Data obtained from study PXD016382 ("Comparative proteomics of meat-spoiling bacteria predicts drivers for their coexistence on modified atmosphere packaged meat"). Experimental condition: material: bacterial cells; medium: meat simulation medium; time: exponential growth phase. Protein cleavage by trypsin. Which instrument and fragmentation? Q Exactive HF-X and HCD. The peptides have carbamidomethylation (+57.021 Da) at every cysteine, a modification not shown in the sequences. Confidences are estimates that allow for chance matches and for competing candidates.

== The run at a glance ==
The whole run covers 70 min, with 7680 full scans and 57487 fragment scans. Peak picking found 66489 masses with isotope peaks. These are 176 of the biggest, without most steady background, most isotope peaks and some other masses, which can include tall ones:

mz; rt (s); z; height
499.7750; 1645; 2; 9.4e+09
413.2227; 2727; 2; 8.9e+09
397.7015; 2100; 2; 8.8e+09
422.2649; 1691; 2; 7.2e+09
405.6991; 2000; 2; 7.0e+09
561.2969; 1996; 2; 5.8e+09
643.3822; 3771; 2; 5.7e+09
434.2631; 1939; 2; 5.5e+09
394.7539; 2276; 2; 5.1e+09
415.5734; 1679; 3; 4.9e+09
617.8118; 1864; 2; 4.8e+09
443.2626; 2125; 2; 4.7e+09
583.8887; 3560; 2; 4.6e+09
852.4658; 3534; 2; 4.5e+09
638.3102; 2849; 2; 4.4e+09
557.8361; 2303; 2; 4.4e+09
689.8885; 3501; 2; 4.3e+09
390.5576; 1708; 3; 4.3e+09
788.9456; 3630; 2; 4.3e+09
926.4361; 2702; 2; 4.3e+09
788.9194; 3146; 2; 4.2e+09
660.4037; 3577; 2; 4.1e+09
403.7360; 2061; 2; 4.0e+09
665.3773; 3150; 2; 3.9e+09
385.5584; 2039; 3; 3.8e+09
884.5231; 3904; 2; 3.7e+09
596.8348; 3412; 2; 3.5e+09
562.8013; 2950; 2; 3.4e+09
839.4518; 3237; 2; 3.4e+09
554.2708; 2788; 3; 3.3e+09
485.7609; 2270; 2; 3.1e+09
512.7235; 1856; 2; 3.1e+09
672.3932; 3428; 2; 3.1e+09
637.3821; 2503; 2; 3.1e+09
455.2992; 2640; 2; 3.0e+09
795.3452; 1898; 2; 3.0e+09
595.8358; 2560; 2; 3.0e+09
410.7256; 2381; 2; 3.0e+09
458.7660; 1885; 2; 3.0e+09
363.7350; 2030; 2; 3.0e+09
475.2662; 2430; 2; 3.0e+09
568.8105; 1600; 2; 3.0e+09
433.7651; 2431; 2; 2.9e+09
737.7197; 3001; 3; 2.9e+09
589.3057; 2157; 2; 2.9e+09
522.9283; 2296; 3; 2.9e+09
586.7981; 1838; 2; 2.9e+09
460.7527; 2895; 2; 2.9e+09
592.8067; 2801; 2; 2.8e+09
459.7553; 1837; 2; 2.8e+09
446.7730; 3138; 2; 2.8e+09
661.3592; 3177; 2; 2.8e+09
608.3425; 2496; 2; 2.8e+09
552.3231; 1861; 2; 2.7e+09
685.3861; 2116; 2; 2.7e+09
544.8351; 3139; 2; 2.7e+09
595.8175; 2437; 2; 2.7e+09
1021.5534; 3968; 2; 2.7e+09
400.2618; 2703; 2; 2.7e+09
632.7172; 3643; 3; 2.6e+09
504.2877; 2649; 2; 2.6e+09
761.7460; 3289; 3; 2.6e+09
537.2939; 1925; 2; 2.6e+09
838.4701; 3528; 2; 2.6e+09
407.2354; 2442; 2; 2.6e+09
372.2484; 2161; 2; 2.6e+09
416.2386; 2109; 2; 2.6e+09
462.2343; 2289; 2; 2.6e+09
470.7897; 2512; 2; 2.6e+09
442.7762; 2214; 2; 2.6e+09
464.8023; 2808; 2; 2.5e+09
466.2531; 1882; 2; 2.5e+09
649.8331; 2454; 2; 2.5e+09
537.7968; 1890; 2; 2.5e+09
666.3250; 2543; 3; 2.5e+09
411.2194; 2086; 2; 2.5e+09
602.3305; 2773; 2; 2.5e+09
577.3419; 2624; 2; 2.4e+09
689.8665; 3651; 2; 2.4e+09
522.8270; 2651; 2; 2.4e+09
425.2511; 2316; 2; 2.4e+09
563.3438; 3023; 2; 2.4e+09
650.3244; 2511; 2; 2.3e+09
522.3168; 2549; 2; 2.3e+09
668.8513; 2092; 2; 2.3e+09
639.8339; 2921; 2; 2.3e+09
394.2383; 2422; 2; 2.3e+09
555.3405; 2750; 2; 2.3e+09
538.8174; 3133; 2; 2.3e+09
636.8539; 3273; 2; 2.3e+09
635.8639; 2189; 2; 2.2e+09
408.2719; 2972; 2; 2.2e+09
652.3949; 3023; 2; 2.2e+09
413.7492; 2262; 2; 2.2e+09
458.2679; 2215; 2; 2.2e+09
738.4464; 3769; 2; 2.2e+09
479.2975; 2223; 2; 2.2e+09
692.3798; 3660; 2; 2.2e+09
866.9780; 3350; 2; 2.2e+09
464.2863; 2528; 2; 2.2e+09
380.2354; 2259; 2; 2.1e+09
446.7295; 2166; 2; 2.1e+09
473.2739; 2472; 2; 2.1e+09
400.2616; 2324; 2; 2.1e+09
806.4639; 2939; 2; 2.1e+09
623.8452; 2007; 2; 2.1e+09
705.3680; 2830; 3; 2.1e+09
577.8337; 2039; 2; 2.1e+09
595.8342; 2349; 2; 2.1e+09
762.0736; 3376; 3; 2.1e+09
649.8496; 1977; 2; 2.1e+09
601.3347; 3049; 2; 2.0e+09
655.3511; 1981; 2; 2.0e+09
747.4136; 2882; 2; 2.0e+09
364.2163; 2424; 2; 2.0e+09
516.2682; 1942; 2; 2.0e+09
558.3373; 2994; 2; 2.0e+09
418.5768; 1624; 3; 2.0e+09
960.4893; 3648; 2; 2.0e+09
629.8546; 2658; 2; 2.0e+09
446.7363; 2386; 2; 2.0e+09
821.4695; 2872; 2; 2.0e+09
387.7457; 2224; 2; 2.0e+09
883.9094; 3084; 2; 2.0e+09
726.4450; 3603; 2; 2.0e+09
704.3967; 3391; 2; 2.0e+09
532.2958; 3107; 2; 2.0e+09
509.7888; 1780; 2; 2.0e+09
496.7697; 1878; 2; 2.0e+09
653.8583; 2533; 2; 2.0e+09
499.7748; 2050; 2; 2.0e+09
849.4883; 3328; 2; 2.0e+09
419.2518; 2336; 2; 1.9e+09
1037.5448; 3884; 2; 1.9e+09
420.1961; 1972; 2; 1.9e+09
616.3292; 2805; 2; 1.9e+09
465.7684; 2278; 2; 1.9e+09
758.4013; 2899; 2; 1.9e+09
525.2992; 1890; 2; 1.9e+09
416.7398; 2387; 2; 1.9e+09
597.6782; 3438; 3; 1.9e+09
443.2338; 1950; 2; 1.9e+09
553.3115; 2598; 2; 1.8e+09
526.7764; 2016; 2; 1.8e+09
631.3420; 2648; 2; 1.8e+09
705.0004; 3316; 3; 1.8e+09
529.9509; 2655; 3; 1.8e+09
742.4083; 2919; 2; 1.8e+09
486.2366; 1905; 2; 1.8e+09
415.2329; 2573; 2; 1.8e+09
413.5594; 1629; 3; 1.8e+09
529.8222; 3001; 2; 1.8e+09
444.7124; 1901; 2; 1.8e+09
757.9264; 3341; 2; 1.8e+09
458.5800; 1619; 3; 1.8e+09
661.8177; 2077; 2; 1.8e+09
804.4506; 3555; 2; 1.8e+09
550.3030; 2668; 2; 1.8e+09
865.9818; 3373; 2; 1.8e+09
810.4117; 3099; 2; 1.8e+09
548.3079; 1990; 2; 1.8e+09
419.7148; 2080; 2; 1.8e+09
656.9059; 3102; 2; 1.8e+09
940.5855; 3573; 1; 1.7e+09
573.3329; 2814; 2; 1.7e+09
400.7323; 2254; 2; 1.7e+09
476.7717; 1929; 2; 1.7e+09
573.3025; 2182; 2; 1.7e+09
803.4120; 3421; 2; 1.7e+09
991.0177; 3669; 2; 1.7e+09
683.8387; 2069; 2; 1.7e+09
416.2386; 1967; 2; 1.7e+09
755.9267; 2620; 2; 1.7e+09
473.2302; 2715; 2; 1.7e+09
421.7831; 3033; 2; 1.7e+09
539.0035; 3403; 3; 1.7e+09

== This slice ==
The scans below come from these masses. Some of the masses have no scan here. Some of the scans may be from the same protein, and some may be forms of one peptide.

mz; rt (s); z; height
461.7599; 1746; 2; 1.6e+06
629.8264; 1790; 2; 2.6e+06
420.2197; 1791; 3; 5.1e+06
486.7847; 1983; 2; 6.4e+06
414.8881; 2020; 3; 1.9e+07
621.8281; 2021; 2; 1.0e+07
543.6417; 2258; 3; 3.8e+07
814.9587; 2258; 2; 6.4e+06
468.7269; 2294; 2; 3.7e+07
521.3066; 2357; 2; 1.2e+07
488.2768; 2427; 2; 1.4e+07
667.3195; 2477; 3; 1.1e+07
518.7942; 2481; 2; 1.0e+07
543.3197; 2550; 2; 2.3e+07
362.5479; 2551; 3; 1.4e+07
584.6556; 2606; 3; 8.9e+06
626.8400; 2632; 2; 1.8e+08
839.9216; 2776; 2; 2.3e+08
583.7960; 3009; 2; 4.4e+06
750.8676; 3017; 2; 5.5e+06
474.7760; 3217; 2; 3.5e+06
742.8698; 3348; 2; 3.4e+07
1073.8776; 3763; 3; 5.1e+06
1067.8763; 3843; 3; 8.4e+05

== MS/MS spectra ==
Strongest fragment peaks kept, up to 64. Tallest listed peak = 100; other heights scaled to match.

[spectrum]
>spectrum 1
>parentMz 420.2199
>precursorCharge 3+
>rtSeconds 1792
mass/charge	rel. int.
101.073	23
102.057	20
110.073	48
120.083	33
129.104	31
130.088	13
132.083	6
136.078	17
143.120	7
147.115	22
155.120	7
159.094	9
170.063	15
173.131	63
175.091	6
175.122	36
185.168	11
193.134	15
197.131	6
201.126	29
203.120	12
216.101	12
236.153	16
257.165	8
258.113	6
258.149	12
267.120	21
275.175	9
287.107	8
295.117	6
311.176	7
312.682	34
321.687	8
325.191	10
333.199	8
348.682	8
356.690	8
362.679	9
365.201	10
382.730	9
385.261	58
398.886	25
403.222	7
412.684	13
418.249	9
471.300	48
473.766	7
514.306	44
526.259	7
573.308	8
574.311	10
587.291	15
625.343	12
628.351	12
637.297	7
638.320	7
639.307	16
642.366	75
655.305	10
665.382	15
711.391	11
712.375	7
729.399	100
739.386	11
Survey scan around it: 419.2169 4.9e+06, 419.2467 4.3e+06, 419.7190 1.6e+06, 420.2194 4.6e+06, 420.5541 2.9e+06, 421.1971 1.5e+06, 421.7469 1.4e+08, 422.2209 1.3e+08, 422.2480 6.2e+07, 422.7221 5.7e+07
Matched peaks: 147.115 y1, 275.175 y2, 471.300 y4, 236.153 y4^2, 665.382 y6, 333.199 y6^2, 382.730 y7^2, 418.249 y8^2, 295.117 b2, 129.104 y1-18, 130.088 y1-17, 257.165 y2-18, 258.149 y2-17, 473.766 y9-18^2, 587.291 b6-64, 267.120 a2, 398.886 p-64^3, 325.191 PVQ internal, 365.201 AVGH internal, 101.073 imm(Q), 102.057 imm(E), 110.073 imm(H), 120.083 imm(F)
Possible peptides:
  M(+15.99)FEAVGHPVQK: high
Protein: Pseudouridine synthase (rluB, A0A1D2LJ05)

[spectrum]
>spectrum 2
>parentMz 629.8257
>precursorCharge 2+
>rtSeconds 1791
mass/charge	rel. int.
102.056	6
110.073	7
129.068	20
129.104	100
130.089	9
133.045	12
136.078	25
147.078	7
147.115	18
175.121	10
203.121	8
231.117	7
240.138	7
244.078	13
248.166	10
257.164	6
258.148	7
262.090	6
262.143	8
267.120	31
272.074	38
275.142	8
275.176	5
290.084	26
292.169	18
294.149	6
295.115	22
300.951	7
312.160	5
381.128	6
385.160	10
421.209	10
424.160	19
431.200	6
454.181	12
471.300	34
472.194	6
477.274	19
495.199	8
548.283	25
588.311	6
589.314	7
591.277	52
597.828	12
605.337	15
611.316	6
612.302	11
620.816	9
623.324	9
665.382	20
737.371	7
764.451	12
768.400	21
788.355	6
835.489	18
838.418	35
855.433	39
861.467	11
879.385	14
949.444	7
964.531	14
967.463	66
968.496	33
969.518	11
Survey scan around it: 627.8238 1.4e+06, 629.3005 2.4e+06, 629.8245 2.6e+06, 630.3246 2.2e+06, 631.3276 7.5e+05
The same neutral mass as scan 1, at another charge and at about the same time. Shared peaks include scan 1's b2, y1, y2, y4 and y6.
Matched peaks: 147.115 y1, 275.176 y2, 471.300 y4, 665.382 y6, 764.451 y7, 835.489 y8, 964.531 y9, 295.115 b2, 424.160 b3, 495.199 b4, 788.355 b7, 129.104 y1-18, 130.089 y1-17, 257.164 y2-18, 258.148 y2-17, 231.117 b2-64, 431.200 b4-64, 267.120 a2, 597.828 p-64^2, 620.816 p-18^2, 102.056 imm(E), 110.073 imm(H)
Possible peptides:
  M(+15.99)FEAVGHPVQK: high
Protein: Pseudouridine synthase (rluB, A0A1D2LJ05)
Apparently also in the isolation window: ECLSYQTQTK, charge 2, m/z 629.30; its peaks: 248.166 y2, 290.084 b2, 477.274 y4, 605.337 y5, 768.400 y6, 855.433 y7

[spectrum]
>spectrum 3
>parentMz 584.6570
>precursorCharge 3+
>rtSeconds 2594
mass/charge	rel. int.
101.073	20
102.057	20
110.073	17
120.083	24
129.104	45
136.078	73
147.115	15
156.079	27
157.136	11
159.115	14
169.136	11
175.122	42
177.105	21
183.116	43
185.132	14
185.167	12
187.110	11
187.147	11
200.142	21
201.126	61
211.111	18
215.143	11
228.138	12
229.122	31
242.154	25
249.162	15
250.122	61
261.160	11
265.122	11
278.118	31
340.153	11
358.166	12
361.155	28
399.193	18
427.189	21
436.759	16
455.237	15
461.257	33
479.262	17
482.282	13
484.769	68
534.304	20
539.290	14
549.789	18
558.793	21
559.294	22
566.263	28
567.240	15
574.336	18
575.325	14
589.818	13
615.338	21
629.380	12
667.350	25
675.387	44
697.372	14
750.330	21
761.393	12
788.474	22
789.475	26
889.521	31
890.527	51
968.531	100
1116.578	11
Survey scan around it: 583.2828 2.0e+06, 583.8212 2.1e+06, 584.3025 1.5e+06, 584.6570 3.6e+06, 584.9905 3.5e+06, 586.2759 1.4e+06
Matched peaks: 147.115 y1, 261.160 y2, 968.531 y8, 484.769 y8^2, 534.304 y9^2, 129.104 y1-18, 589.818 y10-17^2, 427.189 b4-17, 539.290 b5-18, 667.350 b6-18, 101.073 a1, 102.057 imm(E)
Possible peptides:
  QSDLLQVPVERPENK: medium
Protein: Glycerol kinase (glpK, A0A1D2L3N7), if the peptide is right

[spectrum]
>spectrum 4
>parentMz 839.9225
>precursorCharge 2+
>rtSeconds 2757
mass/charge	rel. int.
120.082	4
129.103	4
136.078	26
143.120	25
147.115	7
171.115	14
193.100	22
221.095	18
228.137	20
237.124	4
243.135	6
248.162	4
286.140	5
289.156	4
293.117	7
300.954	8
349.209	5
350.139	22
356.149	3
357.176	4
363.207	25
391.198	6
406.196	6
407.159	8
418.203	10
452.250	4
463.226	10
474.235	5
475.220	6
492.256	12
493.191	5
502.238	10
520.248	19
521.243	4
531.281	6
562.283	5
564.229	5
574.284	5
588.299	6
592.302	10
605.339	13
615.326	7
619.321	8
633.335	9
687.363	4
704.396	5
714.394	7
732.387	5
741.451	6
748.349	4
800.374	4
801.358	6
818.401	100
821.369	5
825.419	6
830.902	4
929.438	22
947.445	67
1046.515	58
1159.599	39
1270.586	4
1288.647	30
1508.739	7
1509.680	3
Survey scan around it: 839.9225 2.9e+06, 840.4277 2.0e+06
Matched peaks: 147.115 y1, 248.162 y2, 349.209 y3, 592.302 y5, 818.401 y7, 947.445 y8, 1046.515 y9, 1159.599 y10, 1288.647 y11, 1508.739 y13, 171.115 b2, 228.137 b3, 520.248 b5, 633.335 b6, 129.103 y1-18, 929.438 y8-18, 502.238 b5-18, 615.326 b6-18, 714.394 b7-18, 143.120 a2, 492.256 a5, 605.339 a6, 193.100 GY-28 internal, 221.095 GY internal, 293.117 YE internal, 350.139 GYE internal, 356.149 EPE internal, 463.226 IGYE internal, 136.078 imm(Y)
Possible peptides:
  GIGYELVEPEENTTK: high
Protein: Copper-exporting P-type ATPase (CNY62_07920, A0A1D2LYV5)

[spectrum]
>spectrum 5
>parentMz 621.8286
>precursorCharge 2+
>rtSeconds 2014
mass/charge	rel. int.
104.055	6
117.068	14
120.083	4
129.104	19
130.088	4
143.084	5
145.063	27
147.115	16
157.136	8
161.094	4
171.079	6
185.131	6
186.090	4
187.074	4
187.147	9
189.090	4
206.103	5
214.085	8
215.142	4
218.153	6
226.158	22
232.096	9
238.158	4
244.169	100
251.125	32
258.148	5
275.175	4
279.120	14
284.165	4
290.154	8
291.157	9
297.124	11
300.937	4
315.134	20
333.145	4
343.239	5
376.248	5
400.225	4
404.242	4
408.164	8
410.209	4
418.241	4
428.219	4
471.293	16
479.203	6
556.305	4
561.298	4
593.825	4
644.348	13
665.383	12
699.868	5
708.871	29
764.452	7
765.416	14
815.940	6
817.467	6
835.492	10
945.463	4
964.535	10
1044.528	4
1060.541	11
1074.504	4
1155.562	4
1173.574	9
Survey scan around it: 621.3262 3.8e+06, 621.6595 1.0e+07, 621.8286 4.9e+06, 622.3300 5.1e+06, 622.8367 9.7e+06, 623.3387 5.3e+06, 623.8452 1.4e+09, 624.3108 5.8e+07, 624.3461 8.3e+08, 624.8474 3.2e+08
Compared with scan 2, the neutral mass is about 15.99 Da lighter. The peaks in common include scan 2's y1, y2, y6, y7, y8 and y9. Shifted by that mass: that scan's b2 to 279.120, b3 to 408.164, b4 to 479.203.
Matched peaks: 147.115 y1, 275.175 y2, 665.383 y6, 764.452 y7, 835.492 y8, 964.535 y9, 556.305 y10^2, 279.120 b2, 408.164 b3, 479.203 b4, 129.104 y1-18, 130.088 y1-17, 258.148 y2-17, 251.125 a2, 104.055 imm(M), 120.083 imm(F)
Possible peptides:
  MFEAVGHPVQK: high
Protein: Pseudouridine synthase (rluB, A0A1D2LJ05)

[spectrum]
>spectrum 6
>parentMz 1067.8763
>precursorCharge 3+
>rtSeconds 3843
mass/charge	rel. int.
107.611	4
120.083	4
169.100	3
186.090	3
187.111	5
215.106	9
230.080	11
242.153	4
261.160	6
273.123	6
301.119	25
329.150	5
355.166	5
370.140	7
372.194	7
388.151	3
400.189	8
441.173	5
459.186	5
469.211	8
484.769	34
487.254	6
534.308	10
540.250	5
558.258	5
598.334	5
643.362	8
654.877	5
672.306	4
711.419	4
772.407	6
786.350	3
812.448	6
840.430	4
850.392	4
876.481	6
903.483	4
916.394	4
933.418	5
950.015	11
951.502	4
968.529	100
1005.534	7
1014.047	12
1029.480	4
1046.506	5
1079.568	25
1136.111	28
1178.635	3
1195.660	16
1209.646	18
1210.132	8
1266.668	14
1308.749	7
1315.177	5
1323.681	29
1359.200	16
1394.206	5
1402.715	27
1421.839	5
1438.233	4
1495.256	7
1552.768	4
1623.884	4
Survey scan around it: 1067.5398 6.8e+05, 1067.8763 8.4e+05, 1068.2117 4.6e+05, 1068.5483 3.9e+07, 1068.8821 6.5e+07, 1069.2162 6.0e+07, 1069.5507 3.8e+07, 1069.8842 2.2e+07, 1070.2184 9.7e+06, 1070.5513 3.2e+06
Matched peaks: none
Possible peptides: unidentified

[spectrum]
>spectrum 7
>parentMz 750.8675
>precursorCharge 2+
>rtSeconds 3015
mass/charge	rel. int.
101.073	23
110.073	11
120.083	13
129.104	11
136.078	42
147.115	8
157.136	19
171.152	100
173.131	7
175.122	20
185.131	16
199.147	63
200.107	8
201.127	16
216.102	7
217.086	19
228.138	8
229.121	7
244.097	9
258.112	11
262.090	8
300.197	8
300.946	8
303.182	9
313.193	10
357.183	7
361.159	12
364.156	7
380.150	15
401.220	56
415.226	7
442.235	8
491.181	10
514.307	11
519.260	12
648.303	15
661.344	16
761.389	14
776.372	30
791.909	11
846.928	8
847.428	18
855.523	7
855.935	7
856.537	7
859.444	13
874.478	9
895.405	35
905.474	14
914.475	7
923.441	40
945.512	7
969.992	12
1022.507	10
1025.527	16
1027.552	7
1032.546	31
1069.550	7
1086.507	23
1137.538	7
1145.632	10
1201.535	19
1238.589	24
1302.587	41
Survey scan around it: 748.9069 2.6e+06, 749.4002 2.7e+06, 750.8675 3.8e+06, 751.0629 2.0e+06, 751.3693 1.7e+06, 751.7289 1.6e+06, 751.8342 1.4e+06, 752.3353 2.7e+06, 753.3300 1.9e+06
Matched peaks: 175.122 y1, 401.220 y3, 514.307 y4, 661.344 y5, 776.372 y6, 923.441 y7, 1086.507 y8, 1201.535 y9, 1302.587 y10, 199.147 b2, 300.197 b3, 415.226 b4, 859.444 y7-64, 1022.507 y8-64, 1137.538 y9-64, 1238.589 y10-64, 171.152 a2, 173.131 VT-28 internal, 201.127 VT internal, 217.086 TD internal, 380.150 TDY internal, 120.083 imm(F), 136.078 imm(Y)
Possible peptides:
  VVTDYFDM(+15.99)IPER: high
Protein: Pseudouridine synthase (rluB, A0A1D2LJ05)
Apparently also in the isolation window: LAQEVQGNEHISALIESEQR, charge 3, m/z 751.06; its peaks: 185.131 b2, 303.182 y2, 313.193 b3, 442.235 b4, 519.260 y4, 648.303 y5, 761.389 y6, 874.478 y7, 945.512 y8, 1032.546 y9, 1145.632 y10

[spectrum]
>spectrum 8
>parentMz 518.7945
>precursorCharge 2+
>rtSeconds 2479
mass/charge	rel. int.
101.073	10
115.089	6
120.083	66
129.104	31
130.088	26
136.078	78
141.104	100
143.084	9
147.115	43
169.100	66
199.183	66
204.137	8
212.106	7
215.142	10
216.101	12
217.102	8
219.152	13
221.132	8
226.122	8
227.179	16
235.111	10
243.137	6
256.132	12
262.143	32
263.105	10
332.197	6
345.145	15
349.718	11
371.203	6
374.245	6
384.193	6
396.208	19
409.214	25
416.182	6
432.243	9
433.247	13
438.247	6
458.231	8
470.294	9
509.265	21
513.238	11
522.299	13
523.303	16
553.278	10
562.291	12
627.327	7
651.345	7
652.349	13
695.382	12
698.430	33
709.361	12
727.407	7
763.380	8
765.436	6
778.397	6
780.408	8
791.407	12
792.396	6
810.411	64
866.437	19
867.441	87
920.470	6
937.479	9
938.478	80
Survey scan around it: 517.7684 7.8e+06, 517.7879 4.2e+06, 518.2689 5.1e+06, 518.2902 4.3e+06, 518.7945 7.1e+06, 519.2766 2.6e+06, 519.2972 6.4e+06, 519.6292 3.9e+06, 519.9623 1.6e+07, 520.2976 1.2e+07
Matched peaks: 147.115 y1, 204.137 y2, 332.197 y3, 433.247 y4, 562.291 y5, 709.361 y6, 810.411 y7, 227.179 b2, 129.104 y1-18, 130.088 y1-17, 792.396 y7-18, 199.183 a2, 416.182 ETQG internal, 101.073 imm(Q), 120.083 imm(F)
Possible peptides:
  LITFETQGK: high
Protein: Copper-exporting P-type ATPase (CNY62_07920, A0A1D2LYV5)

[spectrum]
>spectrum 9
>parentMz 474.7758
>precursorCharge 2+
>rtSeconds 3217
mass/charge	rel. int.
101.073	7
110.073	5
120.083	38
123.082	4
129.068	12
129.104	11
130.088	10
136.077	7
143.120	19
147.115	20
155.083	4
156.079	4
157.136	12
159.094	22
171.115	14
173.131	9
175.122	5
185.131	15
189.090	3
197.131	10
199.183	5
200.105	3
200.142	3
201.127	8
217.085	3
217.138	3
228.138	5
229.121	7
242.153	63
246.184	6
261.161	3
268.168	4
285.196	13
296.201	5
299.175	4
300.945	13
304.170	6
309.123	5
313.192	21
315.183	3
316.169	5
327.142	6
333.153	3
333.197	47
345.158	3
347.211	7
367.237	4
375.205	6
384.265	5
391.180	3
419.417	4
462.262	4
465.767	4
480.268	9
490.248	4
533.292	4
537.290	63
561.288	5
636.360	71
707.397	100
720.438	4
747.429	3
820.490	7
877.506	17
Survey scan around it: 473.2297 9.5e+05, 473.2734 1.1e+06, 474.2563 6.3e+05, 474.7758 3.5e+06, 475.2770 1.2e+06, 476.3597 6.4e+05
Matched peaks: 147.115 y1, 333.197 y2, 480.268 y3, 537.290 y4, 636.360 y5, 707.397 y6, 820.490 y7, 877.506 y8, 129.068 b2, 242.153 b3, 313.192 b4, 129.104 y1-18, 130.088 y1-17, 316.169 y2-17, 101.073 a2, 285.196 a4, 465.767 p-18^2, 143.120 GL-28 internal, 157.136 LA-28 internal, 171.115 GL internal, 185.131 LA internal, 228.138 AVG internal, 304.170 VGF internal, 375.205 AVGF internal, 391.180 GFW internal, 120.083 imm(F), 159.094 imm(W)
Possible peptides:
  AGLAVGFWK: high
Protein: Glycerol kinase (glpK, A0A1D2L3N7)

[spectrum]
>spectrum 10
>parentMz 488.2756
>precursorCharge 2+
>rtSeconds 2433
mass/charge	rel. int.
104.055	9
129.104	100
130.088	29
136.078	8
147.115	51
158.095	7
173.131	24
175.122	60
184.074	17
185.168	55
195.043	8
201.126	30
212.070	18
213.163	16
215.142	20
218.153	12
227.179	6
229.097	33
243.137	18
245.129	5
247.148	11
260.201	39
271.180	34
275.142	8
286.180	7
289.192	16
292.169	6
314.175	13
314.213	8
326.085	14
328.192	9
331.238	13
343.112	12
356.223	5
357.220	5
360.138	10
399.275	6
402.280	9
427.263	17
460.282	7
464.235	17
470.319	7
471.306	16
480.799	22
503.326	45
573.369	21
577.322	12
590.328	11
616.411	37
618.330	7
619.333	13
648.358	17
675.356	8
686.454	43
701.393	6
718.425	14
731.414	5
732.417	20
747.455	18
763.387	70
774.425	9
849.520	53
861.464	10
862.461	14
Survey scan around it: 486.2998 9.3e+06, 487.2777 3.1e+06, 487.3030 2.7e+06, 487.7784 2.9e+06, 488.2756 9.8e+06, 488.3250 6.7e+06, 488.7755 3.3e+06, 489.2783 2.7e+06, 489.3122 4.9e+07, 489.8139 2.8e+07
Matched peaks: 175.122 y1, 464.235 y4, 577.322 y5, 648.358 y6, 763.387 y7, 862.461 y8, 213.163 b2, 328.192 b3, 158.095 y1-17, 245.129 y2-17, 185.168 a2, 104.055 imm(M)
Possible peptides:
  IVDAIAMSR: high
Protein: Copper-exporting P-type ATPase (CNY62_07920, A0A1D2LYV5)
Apparently also in the isolation window: NNMITLAAK, charge 2, m/z 488.27; its peaks: 147.115 y1, 218.153 y2, 229.097 b2, 289.192 y3, 360.138 b3, 402.280 y4, 503.326 y5, 616.411 y6, 747.455 y7

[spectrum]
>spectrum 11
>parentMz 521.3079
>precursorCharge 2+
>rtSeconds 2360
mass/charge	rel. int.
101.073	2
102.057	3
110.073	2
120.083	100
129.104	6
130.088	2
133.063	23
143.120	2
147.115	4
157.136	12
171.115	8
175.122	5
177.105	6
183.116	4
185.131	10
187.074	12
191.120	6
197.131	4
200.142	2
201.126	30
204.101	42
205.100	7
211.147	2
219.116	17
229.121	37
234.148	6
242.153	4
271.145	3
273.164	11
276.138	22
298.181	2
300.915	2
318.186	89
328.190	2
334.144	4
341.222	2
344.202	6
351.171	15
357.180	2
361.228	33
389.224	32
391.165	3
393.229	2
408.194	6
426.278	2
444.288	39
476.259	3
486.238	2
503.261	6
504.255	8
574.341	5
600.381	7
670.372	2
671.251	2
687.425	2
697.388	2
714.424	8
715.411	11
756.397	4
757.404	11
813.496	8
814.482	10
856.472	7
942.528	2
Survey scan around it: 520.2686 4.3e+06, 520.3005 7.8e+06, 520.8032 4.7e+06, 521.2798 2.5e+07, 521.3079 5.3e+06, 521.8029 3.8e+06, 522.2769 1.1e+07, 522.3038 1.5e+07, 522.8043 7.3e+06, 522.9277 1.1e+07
Matched peaks: 147.115 y1, 234.148 y2, 444.288 y4, 600.381 y6, 714.424 y7, 813.496 y8, 229.121 b2, 328.190 b3, 129.104 y1-18, 130.088 y1-17, 426.278 y4-18, 201.126 a2, 271.145 VNG internal, 298.181 PLS internal, 102.057 imm(E)
Possible peptides:
  VEVNGVPLSK: high
Protein: Pseudouridine synthase (rluB, A0A1D2LJ05)

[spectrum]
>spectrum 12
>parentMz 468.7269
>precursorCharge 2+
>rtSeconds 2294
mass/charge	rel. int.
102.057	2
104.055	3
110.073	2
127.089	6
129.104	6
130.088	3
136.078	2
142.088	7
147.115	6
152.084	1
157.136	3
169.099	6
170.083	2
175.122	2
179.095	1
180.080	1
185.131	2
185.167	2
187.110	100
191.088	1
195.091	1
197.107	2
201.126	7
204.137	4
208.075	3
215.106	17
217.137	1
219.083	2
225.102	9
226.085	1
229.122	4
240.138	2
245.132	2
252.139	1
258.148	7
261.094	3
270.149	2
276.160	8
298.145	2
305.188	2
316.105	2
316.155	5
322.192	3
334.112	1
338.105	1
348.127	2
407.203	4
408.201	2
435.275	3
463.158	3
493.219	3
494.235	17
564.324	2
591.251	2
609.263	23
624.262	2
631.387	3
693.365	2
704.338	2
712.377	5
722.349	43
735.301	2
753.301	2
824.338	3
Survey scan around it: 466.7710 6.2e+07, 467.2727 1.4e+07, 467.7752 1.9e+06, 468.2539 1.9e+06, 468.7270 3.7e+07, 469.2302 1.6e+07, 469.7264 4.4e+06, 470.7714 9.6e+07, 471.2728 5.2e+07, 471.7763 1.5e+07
Matched peaks: 147.115 y1, 276.160 y2, 407.203 y3, 494.235 y4, 609.263 y5, 722.349 y6, 215.106 b2, 129.104 y1-18, 130.088 y1-17, 258.148 y2-18, 591.251 y5-18, 704.338 y6-18, 187.110 a2, 191.088 SM-28 internal, 201.126 ID-28 internal, 219.083 SM internal, 229.122 ID internal, 261.094 ME internal, 298.145 IDS-18 internal, 316.155 IDS internal, 334.112 DSM internal, 348.127 SME internal, 463.158 DSME internal, 102.057 imm(E), 104.055 imm(M)
Possible peptides:
  DVIDSMEK: high
Protein: Glycerol kinase (glpK, A0A1D2L3N7)

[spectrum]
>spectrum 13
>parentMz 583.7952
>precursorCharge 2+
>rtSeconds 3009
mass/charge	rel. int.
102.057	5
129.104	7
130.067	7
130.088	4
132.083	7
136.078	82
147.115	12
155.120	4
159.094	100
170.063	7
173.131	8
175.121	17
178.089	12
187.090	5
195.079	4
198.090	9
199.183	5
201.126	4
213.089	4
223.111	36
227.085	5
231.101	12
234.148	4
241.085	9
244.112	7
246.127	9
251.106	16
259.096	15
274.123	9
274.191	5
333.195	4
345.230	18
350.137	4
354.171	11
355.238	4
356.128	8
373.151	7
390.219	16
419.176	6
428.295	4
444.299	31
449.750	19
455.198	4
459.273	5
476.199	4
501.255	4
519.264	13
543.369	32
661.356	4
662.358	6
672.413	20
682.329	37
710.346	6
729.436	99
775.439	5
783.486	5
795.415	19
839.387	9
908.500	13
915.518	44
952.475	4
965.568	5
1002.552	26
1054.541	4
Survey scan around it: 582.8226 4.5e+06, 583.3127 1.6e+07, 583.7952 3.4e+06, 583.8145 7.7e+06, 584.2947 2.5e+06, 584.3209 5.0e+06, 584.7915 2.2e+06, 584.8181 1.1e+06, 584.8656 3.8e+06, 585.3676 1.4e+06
Matched peaks: 147.115 y1, 333.195 y2, 390.219 y3, 519.264 y4, 682.329 y5, 795.415 y6, 908.500 y7, 259.096 b2, 129.104 y1-18, 130.088 y1-17, 501.255 y4-18, 241.085 b2-18, 354.171 b3-18, 102.057 a1, 231.101 a2, 350.137 YEG internal, 136.078 imm(Y), 159.094 imm(W)
Possible peptides:
  EELLYEGWK: fairly high
Protein: Glycerol kinase (glpK, A0A1D2L3N7)
Apparently also in the isolation window: YSWGEVVAVR, charge 2, m/z 583.31; its peaks: 175.121 y1, 251.106 b2, 274.191 y2, 345.230 y3, 444.299 y4, 543.369 y5, 672.413 y6, 729.436 y7, 915.518 y8, 1002.552 y9

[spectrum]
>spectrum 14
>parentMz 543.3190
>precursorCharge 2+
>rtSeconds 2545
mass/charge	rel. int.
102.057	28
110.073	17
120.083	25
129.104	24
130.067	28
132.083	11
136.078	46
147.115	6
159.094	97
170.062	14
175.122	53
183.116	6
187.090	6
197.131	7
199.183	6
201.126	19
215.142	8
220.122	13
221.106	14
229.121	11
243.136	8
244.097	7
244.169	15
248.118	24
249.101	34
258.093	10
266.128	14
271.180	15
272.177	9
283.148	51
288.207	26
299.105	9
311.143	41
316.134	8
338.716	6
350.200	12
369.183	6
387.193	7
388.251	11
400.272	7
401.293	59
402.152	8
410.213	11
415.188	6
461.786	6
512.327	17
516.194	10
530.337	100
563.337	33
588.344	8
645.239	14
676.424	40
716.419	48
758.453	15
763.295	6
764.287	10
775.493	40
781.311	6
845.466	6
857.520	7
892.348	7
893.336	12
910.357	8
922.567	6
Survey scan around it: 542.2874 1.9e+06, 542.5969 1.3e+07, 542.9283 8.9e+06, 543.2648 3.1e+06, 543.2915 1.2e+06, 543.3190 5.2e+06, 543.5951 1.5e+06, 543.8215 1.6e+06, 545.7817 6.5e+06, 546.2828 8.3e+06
Matched peaks: 175.122 y1, 272.177 y2, 400.272 y3, 563.337 y4, 676.424 y5, 338.716 y5^2, 775.493 y6, 388.251 y6^2, 922.567 y7, 461.786 y7^2, 311.143 b2, 410.213 b3, 283.148 a2, 120.083 imm(F), 136.078 imm(Y)
Possible peptides:
  YFVLYKPR: high
Protein: Pseudouridine synthase (rluB, A0A1D2LJ05)
Apparently also in the isolation window: QHPCGSNEWEIIR, charge 3, m/z 542.60; its peaks: 266.128 b2, 288.207 y2, 401.293 y3, 530.337 y4, 716.419 y5, 781.311 b7, 845.466 y6, 910.357 b8

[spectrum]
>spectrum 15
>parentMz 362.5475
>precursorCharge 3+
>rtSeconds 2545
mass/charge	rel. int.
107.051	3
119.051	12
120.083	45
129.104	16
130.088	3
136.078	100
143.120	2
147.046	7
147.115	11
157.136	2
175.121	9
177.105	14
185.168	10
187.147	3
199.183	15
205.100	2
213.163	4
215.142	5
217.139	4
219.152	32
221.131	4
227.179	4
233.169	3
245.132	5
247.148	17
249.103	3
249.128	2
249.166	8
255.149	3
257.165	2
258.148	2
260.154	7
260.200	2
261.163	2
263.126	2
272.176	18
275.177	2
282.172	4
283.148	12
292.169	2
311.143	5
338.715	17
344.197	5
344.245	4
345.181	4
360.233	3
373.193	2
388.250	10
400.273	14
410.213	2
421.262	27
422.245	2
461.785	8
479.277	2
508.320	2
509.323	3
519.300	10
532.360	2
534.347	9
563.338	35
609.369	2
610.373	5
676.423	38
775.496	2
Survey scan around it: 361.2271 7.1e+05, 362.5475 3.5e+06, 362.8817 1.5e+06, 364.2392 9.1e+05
The same neutral mass as scan 14, at another charge and at about the same time. The peaks in common include scan 14's y2, y3, y4, y5, y5^2, y6, y6^2 and y7^2.
Matched peaks: 175.121 y1, 272.176 y2, 400.273 y3, 563.338 y4, 282.172 y4^2, 676.423 y5, 338.715 y5^2, 775.496 y6, 388.250 y6^2, 461.785 y7^2, 311.143 b2, 410.213 b3, 255.149 y2-17, 283.148 a2, 185.168 VL-28 internal, 213.163 VL internal, 219.152 FV-28 internal, 247.148 FV internal, 292.169 YK internal, 360.233 FVL internal, 120.083 imm(F), 136.078 imm(Y)
Possible peptides:
  YFVLYKPR: high
Protein: Pseudouridine synthase (rluB, A0A1D2LJ05)

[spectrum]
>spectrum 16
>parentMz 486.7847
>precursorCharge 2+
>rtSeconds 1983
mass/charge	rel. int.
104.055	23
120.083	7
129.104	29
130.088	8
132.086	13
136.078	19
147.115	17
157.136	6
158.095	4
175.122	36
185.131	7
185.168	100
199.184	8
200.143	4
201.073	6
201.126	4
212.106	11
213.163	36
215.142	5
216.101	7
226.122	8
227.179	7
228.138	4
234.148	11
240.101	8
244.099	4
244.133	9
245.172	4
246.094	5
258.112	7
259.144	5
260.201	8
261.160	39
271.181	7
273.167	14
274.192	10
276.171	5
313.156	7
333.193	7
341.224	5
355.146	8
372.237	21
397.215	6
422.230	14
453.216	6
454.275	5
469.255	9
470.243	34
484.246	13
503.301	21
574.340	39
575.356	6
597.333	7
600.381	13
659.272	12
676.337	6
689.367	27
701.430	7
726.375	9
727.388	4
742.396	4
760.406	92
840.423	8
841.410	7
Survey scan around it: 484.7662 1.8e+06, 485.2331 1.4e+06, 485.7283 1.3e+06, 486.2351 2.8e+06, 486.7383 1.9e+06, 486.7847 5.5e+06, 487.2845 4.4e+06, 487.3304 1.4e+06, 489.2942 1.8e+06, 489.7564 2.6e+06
Matched peaks: 175.122 y1, 333.193 y3, 503.301 y5, 574.340 y6, 689.367 y7, 760.406 y8, 213.163 b2, 158.095 y1-17, 742.396 y8-18, 185.168 a2, 157.136 IA-28 internal, 185.131 IA internal, 258.112 AN(+0.98)A internal
Possible peptides:
  VIAN(+0.98)AGIASR: high
Protein: Pseudouridine synthase (rluB, A0A1D2LJ05)

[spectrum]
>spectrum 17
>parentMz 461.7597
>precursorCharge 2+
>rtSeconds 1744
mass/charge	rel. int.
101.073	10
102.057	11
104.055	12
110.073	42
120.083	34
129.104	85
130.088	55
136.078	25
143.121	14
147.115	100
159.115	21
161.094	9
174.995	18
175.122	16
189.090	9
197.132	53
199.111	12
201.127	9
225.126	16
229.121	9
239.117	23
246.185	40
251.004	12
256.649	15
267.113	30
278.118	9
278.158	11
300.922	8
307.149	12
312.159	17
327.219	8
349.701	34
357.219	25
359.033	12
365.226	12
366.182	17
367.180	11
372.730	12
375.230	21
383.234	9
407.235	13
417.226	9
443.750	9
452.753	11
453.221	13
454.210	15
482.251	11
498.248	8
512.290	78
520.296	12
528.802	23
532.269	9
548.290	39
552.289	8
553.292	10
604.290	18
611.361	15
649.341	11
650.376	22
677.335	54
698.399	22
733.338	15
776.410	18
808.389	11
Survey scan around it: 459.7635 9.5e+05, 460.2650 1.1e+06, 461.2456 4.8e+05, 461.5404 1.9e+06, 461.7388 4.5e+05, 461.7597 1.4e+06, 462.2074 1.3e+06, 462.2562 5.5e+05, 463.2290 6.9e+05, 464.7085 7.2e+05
Matched peaks: 147.115 y1, 246.185 y2, 375.230 y3, 512.290 y4, 256.649 y4^2, 611.361 y5, 698.399 y6, 349.701 y6^2, 225.126 b2, 312.159 b3, 548.290 b5, 677.335 b6, 776.410 b7, 129.104 y1-18, 130.088 y1-17, 357.219 y3-18, 197.132 a2, 520.296 a5, 649.341 a6, 452.753 p-18^2, 201.127 LS internal, 229.121 EV internal, 239.117 HE-28 internal, 267.113 HE internal, 366.182 VHE internal, 102.057 imm(E), 110.073 imm(H)
Possible peptides:
  (-18.01)-ELSVHEVK: medium
Protein: Pseudouridine synthase (rluB, A0A1D2LJ05), if the peptide is right

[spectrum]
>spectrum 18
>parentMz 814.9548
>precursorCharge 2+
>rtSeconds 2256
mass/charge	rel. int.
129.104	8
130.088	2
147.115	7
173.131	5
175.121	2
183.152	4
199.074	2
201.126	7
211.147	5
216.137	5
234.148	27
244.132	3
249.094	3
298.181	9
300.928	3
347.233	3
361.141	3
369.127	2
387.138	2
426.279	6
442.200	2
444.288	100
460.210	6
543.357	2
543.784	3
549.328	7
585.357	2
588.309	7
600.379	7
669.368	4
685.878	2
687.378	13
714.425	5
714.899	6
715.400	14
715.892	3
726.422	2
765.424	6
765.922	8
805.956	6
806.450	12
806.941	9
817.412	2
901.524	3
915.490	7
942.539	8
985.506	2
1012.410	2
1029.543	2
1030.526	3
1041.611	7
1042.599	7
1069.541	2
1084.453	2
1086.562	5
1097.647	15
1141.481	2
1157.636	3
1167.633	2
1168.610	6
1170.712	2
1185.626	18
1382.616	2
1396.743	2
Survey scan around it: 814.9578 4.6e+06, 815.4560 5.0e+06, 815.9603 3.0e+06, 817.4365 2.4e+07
Compared with scan 11, the neutral mass is about 587.29 Da heavier. Recurring here: scan 11's y1, y2, y4, y6 and y7. Moved by the same mass: scan 11's b3 to 915.490 (b9 here).
Matched peaks: 147.115 y1, 234.148 y2, 347.233 y3, 444.288 y4, 543.357 y5, 600.379 y6, 714.425 y7, 942.539 y9, 1041.611 y10, 585.357 y11^2, 714.899 y14^2, 765.424 y15^2, 201.126 b2, 460.210 b5, 588.309 b6, 687.378 b7, 915.490 b9, 1029.543 b10, 1086.562 b11, 543.784 b11^2, 1185.626 b12, 129.104 y1-18, 130.088 y1-17, 216.137 y2-18, 426.279 y4-18, 442.200 b5-18, 669.368 b7-18, 1069.541 b11-17, 1168.610 b12-17, 173.131 a2, 1157.636 a12, 805.956 p-18^2, 806.450 p-17^2, 183.152 PL-28 internal, 211.147 PL internal, 244.132 DK internal, 298.181 PLS internal, 361.141 TGSD internal, 765.922 y15^2+i
Possible peptides:
  VTGSDKVEVNGVPLSK: high
Protein: Pseudouridine synthase (rluB, A0A1D2LJ05)

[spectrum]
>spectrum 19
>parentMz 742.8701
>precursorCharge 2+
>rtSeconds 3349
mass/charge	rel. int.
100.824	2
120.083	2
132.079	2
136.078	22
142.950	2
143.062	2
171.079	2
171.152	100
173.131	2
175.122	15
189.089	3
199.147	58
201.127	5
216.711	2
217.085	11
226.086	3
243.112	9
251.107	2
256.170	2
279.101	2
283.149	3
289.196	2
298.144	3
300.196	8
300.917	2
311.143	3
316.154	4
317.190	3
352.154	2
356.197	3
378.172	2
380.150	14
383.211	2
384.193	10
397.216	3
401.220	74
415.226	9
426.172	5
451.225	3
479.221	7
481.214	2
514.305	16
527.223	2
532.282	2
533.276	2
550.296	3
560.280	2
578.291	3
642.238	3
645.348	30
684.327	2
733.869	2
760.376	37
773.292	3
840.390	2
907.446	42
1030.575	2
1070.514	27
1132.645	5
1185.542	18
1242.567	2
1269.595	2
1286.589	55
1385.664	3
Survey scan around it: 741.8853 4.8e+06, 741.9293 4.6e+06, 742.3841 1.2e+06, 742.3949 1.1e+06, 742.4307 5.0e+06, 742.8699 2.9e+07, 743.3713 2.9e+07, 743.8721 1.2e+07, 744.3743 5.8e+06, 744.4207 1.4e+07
Relative to scan 7, this peptide measures about 15.99 Da lighter. Shared peaks include scan 7's b2, b3, b4, y1, y3 and y4. Shifted by that mass: that scan's y5 to 645.348, y6 to 760.376, y7 to 907.446, y8 to 1070.514, y9 to 1185.542.
Matched peaks: 175.122 y1, 401.220 y3, 514.305 y4, 645.348 y5, 760.376 y6, 907.446 y7, 1070.514 y8, 1185.542 y9, 1286.589 y10, 1385.664 y11, 199.147 b2, 300.196 b3, 415.226 b4, 578.291 b5, 840.390 b7, 383.211 y3-18, 384.193 y3-17, 684.327 y11-18^2, 397.216 b4-18, 560.280 b5-18, 171.152 a2, 550.296 a5, 733.869 p-18^2, 173.131 VT-28 internal, 189.089 TD-28 internal, 201.127 VT internal, 217.085 TD internal, 251.107 DY-28 internal, 279.101 DY internal, 283.149 YF-28 internal, 298.144 VTD-18 internal, 311.143 YF internal, 316.154 VTD internal, 380.150 TDY internal, 426.172 DYF internal, 479.221 VTDY internal, 527.223 TDYF internal, 120.083 imm(F), 136.078 imm(Y)
Possible peptides:
  VVTDYFDMIPER: high
Protein: Pseudouridine synthase (rluB, A0A1D2LJ05)

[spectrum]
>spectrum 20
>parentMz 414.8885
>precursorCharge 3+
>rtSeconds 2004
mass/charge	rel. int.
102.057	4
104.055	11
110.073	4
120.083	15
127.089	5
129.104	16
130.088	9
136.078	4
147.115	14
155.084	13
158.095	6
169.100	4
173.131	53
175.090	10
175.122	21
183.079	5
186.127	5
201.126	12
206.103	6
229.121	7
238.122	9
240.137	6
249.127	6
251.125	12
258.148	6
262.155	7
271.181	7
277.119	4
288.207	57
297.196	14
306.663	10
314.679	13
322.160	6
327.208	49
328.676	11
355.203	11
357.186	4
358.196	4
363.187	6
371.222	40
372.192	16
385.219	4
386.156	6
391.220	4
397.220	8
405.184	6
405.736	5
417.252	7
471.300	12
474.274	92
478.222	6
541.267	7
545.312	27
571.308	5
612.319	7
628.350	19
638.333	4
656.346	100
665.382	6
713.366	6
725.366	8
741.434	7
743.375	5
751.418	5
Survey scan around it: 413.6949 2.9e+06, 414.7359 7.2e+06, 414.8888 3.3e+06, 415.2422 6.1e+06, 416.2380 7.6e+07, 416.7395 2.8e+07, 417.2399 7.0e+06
Compared with scan 2, this peptide measures about 15.99 Da lighter. Shared peaks include that scan's y1, y4 and y6.
Matched peaks: 147.115 y1, 471.300 y4, 665.382 y6, 130.088 y1-17, 258.148 y2-17, 251.125 a2, 104.055 imm(M), 110.073 imm(H), 120.083 imm(F)
Possible peptides:
  MFEAVGHPVQK: fairly high
Protein: Pseudouridine synthase (rluB, A0A1D2LJ05)

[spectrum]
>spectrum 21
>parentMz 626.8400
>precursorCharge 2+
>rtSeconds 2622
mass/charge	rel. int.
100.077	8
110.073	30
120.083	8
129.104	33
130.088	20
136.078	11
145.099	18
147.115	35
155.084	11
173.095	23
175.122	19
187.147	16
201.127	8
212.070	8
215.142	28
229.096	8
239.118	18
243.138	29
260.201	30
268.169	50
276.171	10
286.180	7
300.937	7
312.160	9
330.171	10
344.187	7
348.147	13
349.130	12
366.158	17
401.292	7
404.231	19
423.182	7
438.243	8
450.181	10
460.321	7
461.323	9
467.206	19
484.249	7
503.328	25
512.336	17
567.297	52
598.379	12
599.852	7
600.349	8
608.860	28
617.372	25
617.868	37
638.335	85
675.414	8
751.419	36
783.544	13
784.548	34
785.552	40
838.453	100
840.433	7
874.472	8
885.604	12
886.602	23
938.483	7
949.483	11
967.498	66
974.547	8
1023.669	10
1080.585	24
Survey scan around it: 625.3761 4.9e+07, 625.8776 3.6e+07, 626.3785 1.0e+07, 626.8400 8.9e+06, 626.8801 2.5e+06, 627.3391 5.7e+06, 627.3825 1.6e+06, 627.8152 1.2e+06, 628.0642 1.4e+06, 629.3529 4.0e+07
Matched peaks: 175.122 y1, 276.171 y2, 404.231 y3, 567.297 y4, 638.335 y5, 751.419 y6, 838.453 y7, 967.498 y8, 484.249 y8^2, 1080.585 y9, 173.095 b2, 286.180 b3, 949.483 y8-18, 155.084 b2-18, 268.169 b3-18, 145.099 a2, 187.147 TL-28 internal, 201.127 SL internal, 215.142 TL internal, 243.138 LE internal, 312.160 LES-18 internal, 330.171 LES internal, 344.187 TLE internal, 136.078 imm(Y)
Possible peptides:
  ATLESLAYQTR: high
Protein: Glycerol kinase (glpK, A0A1D2L3N7)
Apparently also in the isolation window: NNHTPLITVLK, charge 2, m/z 625.38; its peaks: 147.115 y1, 229.096 b2, 260.201 y2, 366.158 b3, 460.321 y4, 467.206 b4, 783.544 y7

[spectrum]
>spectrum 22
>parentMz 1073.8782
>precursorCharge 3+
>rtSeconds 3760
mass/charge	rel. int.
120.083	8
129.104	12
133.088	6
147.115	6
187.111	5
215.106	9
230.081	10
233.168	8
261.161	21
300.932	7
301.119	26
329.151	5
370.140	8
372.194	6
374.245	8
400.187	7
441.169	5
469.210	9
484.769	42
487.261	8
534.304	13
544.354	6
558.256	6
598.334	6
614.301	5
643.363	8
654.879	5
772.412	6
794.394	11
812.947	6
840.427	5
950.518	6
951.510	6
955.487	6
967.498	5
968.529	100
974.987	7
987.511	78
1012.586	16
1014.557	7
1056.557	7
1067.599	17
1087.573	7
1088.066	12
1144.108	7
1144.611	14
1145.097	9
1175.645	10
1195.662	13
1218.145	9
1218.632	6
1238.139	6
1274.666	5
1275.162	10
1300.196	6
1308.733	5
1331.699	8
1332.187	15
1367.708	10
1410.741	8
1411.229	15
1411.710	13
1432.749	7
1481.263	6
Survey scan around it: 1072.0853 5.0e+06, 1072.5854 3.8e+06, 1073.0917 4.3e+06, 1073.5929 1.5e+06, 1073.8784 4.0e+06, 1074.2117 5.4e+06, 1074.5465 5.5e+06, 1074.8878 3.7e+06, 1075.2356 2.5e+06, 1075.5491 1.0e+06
Matched peaks: 147.115 y1, 261.161 y2, 487.261 y4, 643.363 y5, 772.412 y6, 968.529 y8, 484.769 y8^2, 1067.599 y9, 534.304 y9^2, 1195.662 y10, 598.334 y10^2, 654.879 y11^2, 1087.573 y18^2, 1144.108 y19^2, 1274.666 y21^2, 1331.699 y22^2, 215.106 b2, 329.151 b4, 400.187 b5, 558.256 b7, 129.104 y1-18, 372.194 y3-18, 950.518 y8-18, 951.510 y8-17, 469.210 b6-18, 187.111 a2, 230.081 DGG internal, 301.119 DGGA internal, 120.083 imm(F), 1088.066 y18^2+i, 1144.611 y19^2+i, 1275.162 y21^2+i
Possible peptides:
  VDGGASANNFLM(+15.99)QFQSDLLQVPVERPENK: fairly high
Protein: Glycerol kinase (glpK, A0A1D2L3N7)
Apparently also in the isolation window: LFPPYQGAPLMTEETLEKYPELEGILNK, charge 3, m/z 1074.24; its peaks: 374.245 y3, 544.354 y5, 1012.586 y9, 1175.645 y10

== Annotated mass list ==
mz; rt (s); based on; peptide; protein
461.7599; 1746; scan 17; (-18.01)-ELSVHEVK (uncertain); rluB, if the peptide is right
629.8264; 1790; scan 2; M(+15.99)FEAVGHPVQK; rluB
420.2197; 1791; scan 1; M(+15.99)FEAVGHPVQK; rluB
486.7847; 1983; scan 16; VIAN(+0.98)AGIASR; rluB
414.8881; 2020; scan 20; MFEAVGHPVQK; rluB
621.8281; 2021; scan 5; MFEAVGHPVQK; rluB
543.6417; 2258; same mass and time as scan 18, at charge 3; VTGSDKVEVNGVPLSK; rluB
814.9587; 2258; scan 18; VTGSDKVEVNGVPLSK; rluB
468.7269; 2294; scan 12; DVIDSMEK; glpK
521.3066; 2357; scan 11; VEVNGVPLSK; rluB
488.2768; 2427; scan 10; IVDAIAMSR; Copper-exporting P-type ATPase (A0A1D2LYV5)
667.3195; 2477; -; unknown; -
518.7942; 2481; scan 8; LITFETQGK; Copper-exporting P-type ATPase (A0A1D2LYV5)
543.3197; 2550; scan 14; YFVLYKPR; rluB
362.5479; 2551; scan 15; YFVLYKPR; rluB
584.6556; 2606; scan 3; QSDLLQVPVERPENK (uncertain); glpK, if the peptide is right
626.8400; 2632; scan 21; ATLESLAYQTR; glpK
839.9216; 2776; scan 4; GIGYELVEPEENTTK; Copper-exporting P-type ATPase (A0A1D2LYV5)
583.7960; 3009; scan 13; EELLYEGWK; glpK
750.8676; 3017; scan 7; VVTDYFDM(+15.99)IPER; rluB
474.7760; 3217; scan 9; AGLAVGFWK; glpK
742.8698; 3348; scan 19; VVTDYFDMIPER; rluB
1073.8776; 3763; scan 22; VDGGASANNFLM(+15.99)QFQSDLLQVPVERPENK; glpK
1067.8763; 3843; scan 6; unknown; -

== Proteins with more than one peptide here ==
- Scans 1, 2, 5, 7, 11, 14, 15, 16, 18, 19 and 20: 6 peptides of Pseudouridine synthase (rluB, A0A1D2LJ05). These scans cover residues 7-16, 42-57, 62-69, 83-94 and 193-203 of its 242 residues. Scan 17 may belong here too.
- Scans 4, 8 and 10: 3 peptides of Copper-exporting P-type ATPase (CNY62_07920, A0A1D2LYV5). These scans cover residues 131-145, 600-608 and 738-746 of its 805 residues.
- Scans 9, 12, 13, 21 and 22: 5 peptides of Glycerol kinase (glpK, A0A1D2L3N7). These scans cover residues 379-397, 408-436, 447-455 and 479-487 of its 497 residues. Scan 3 may belong here too.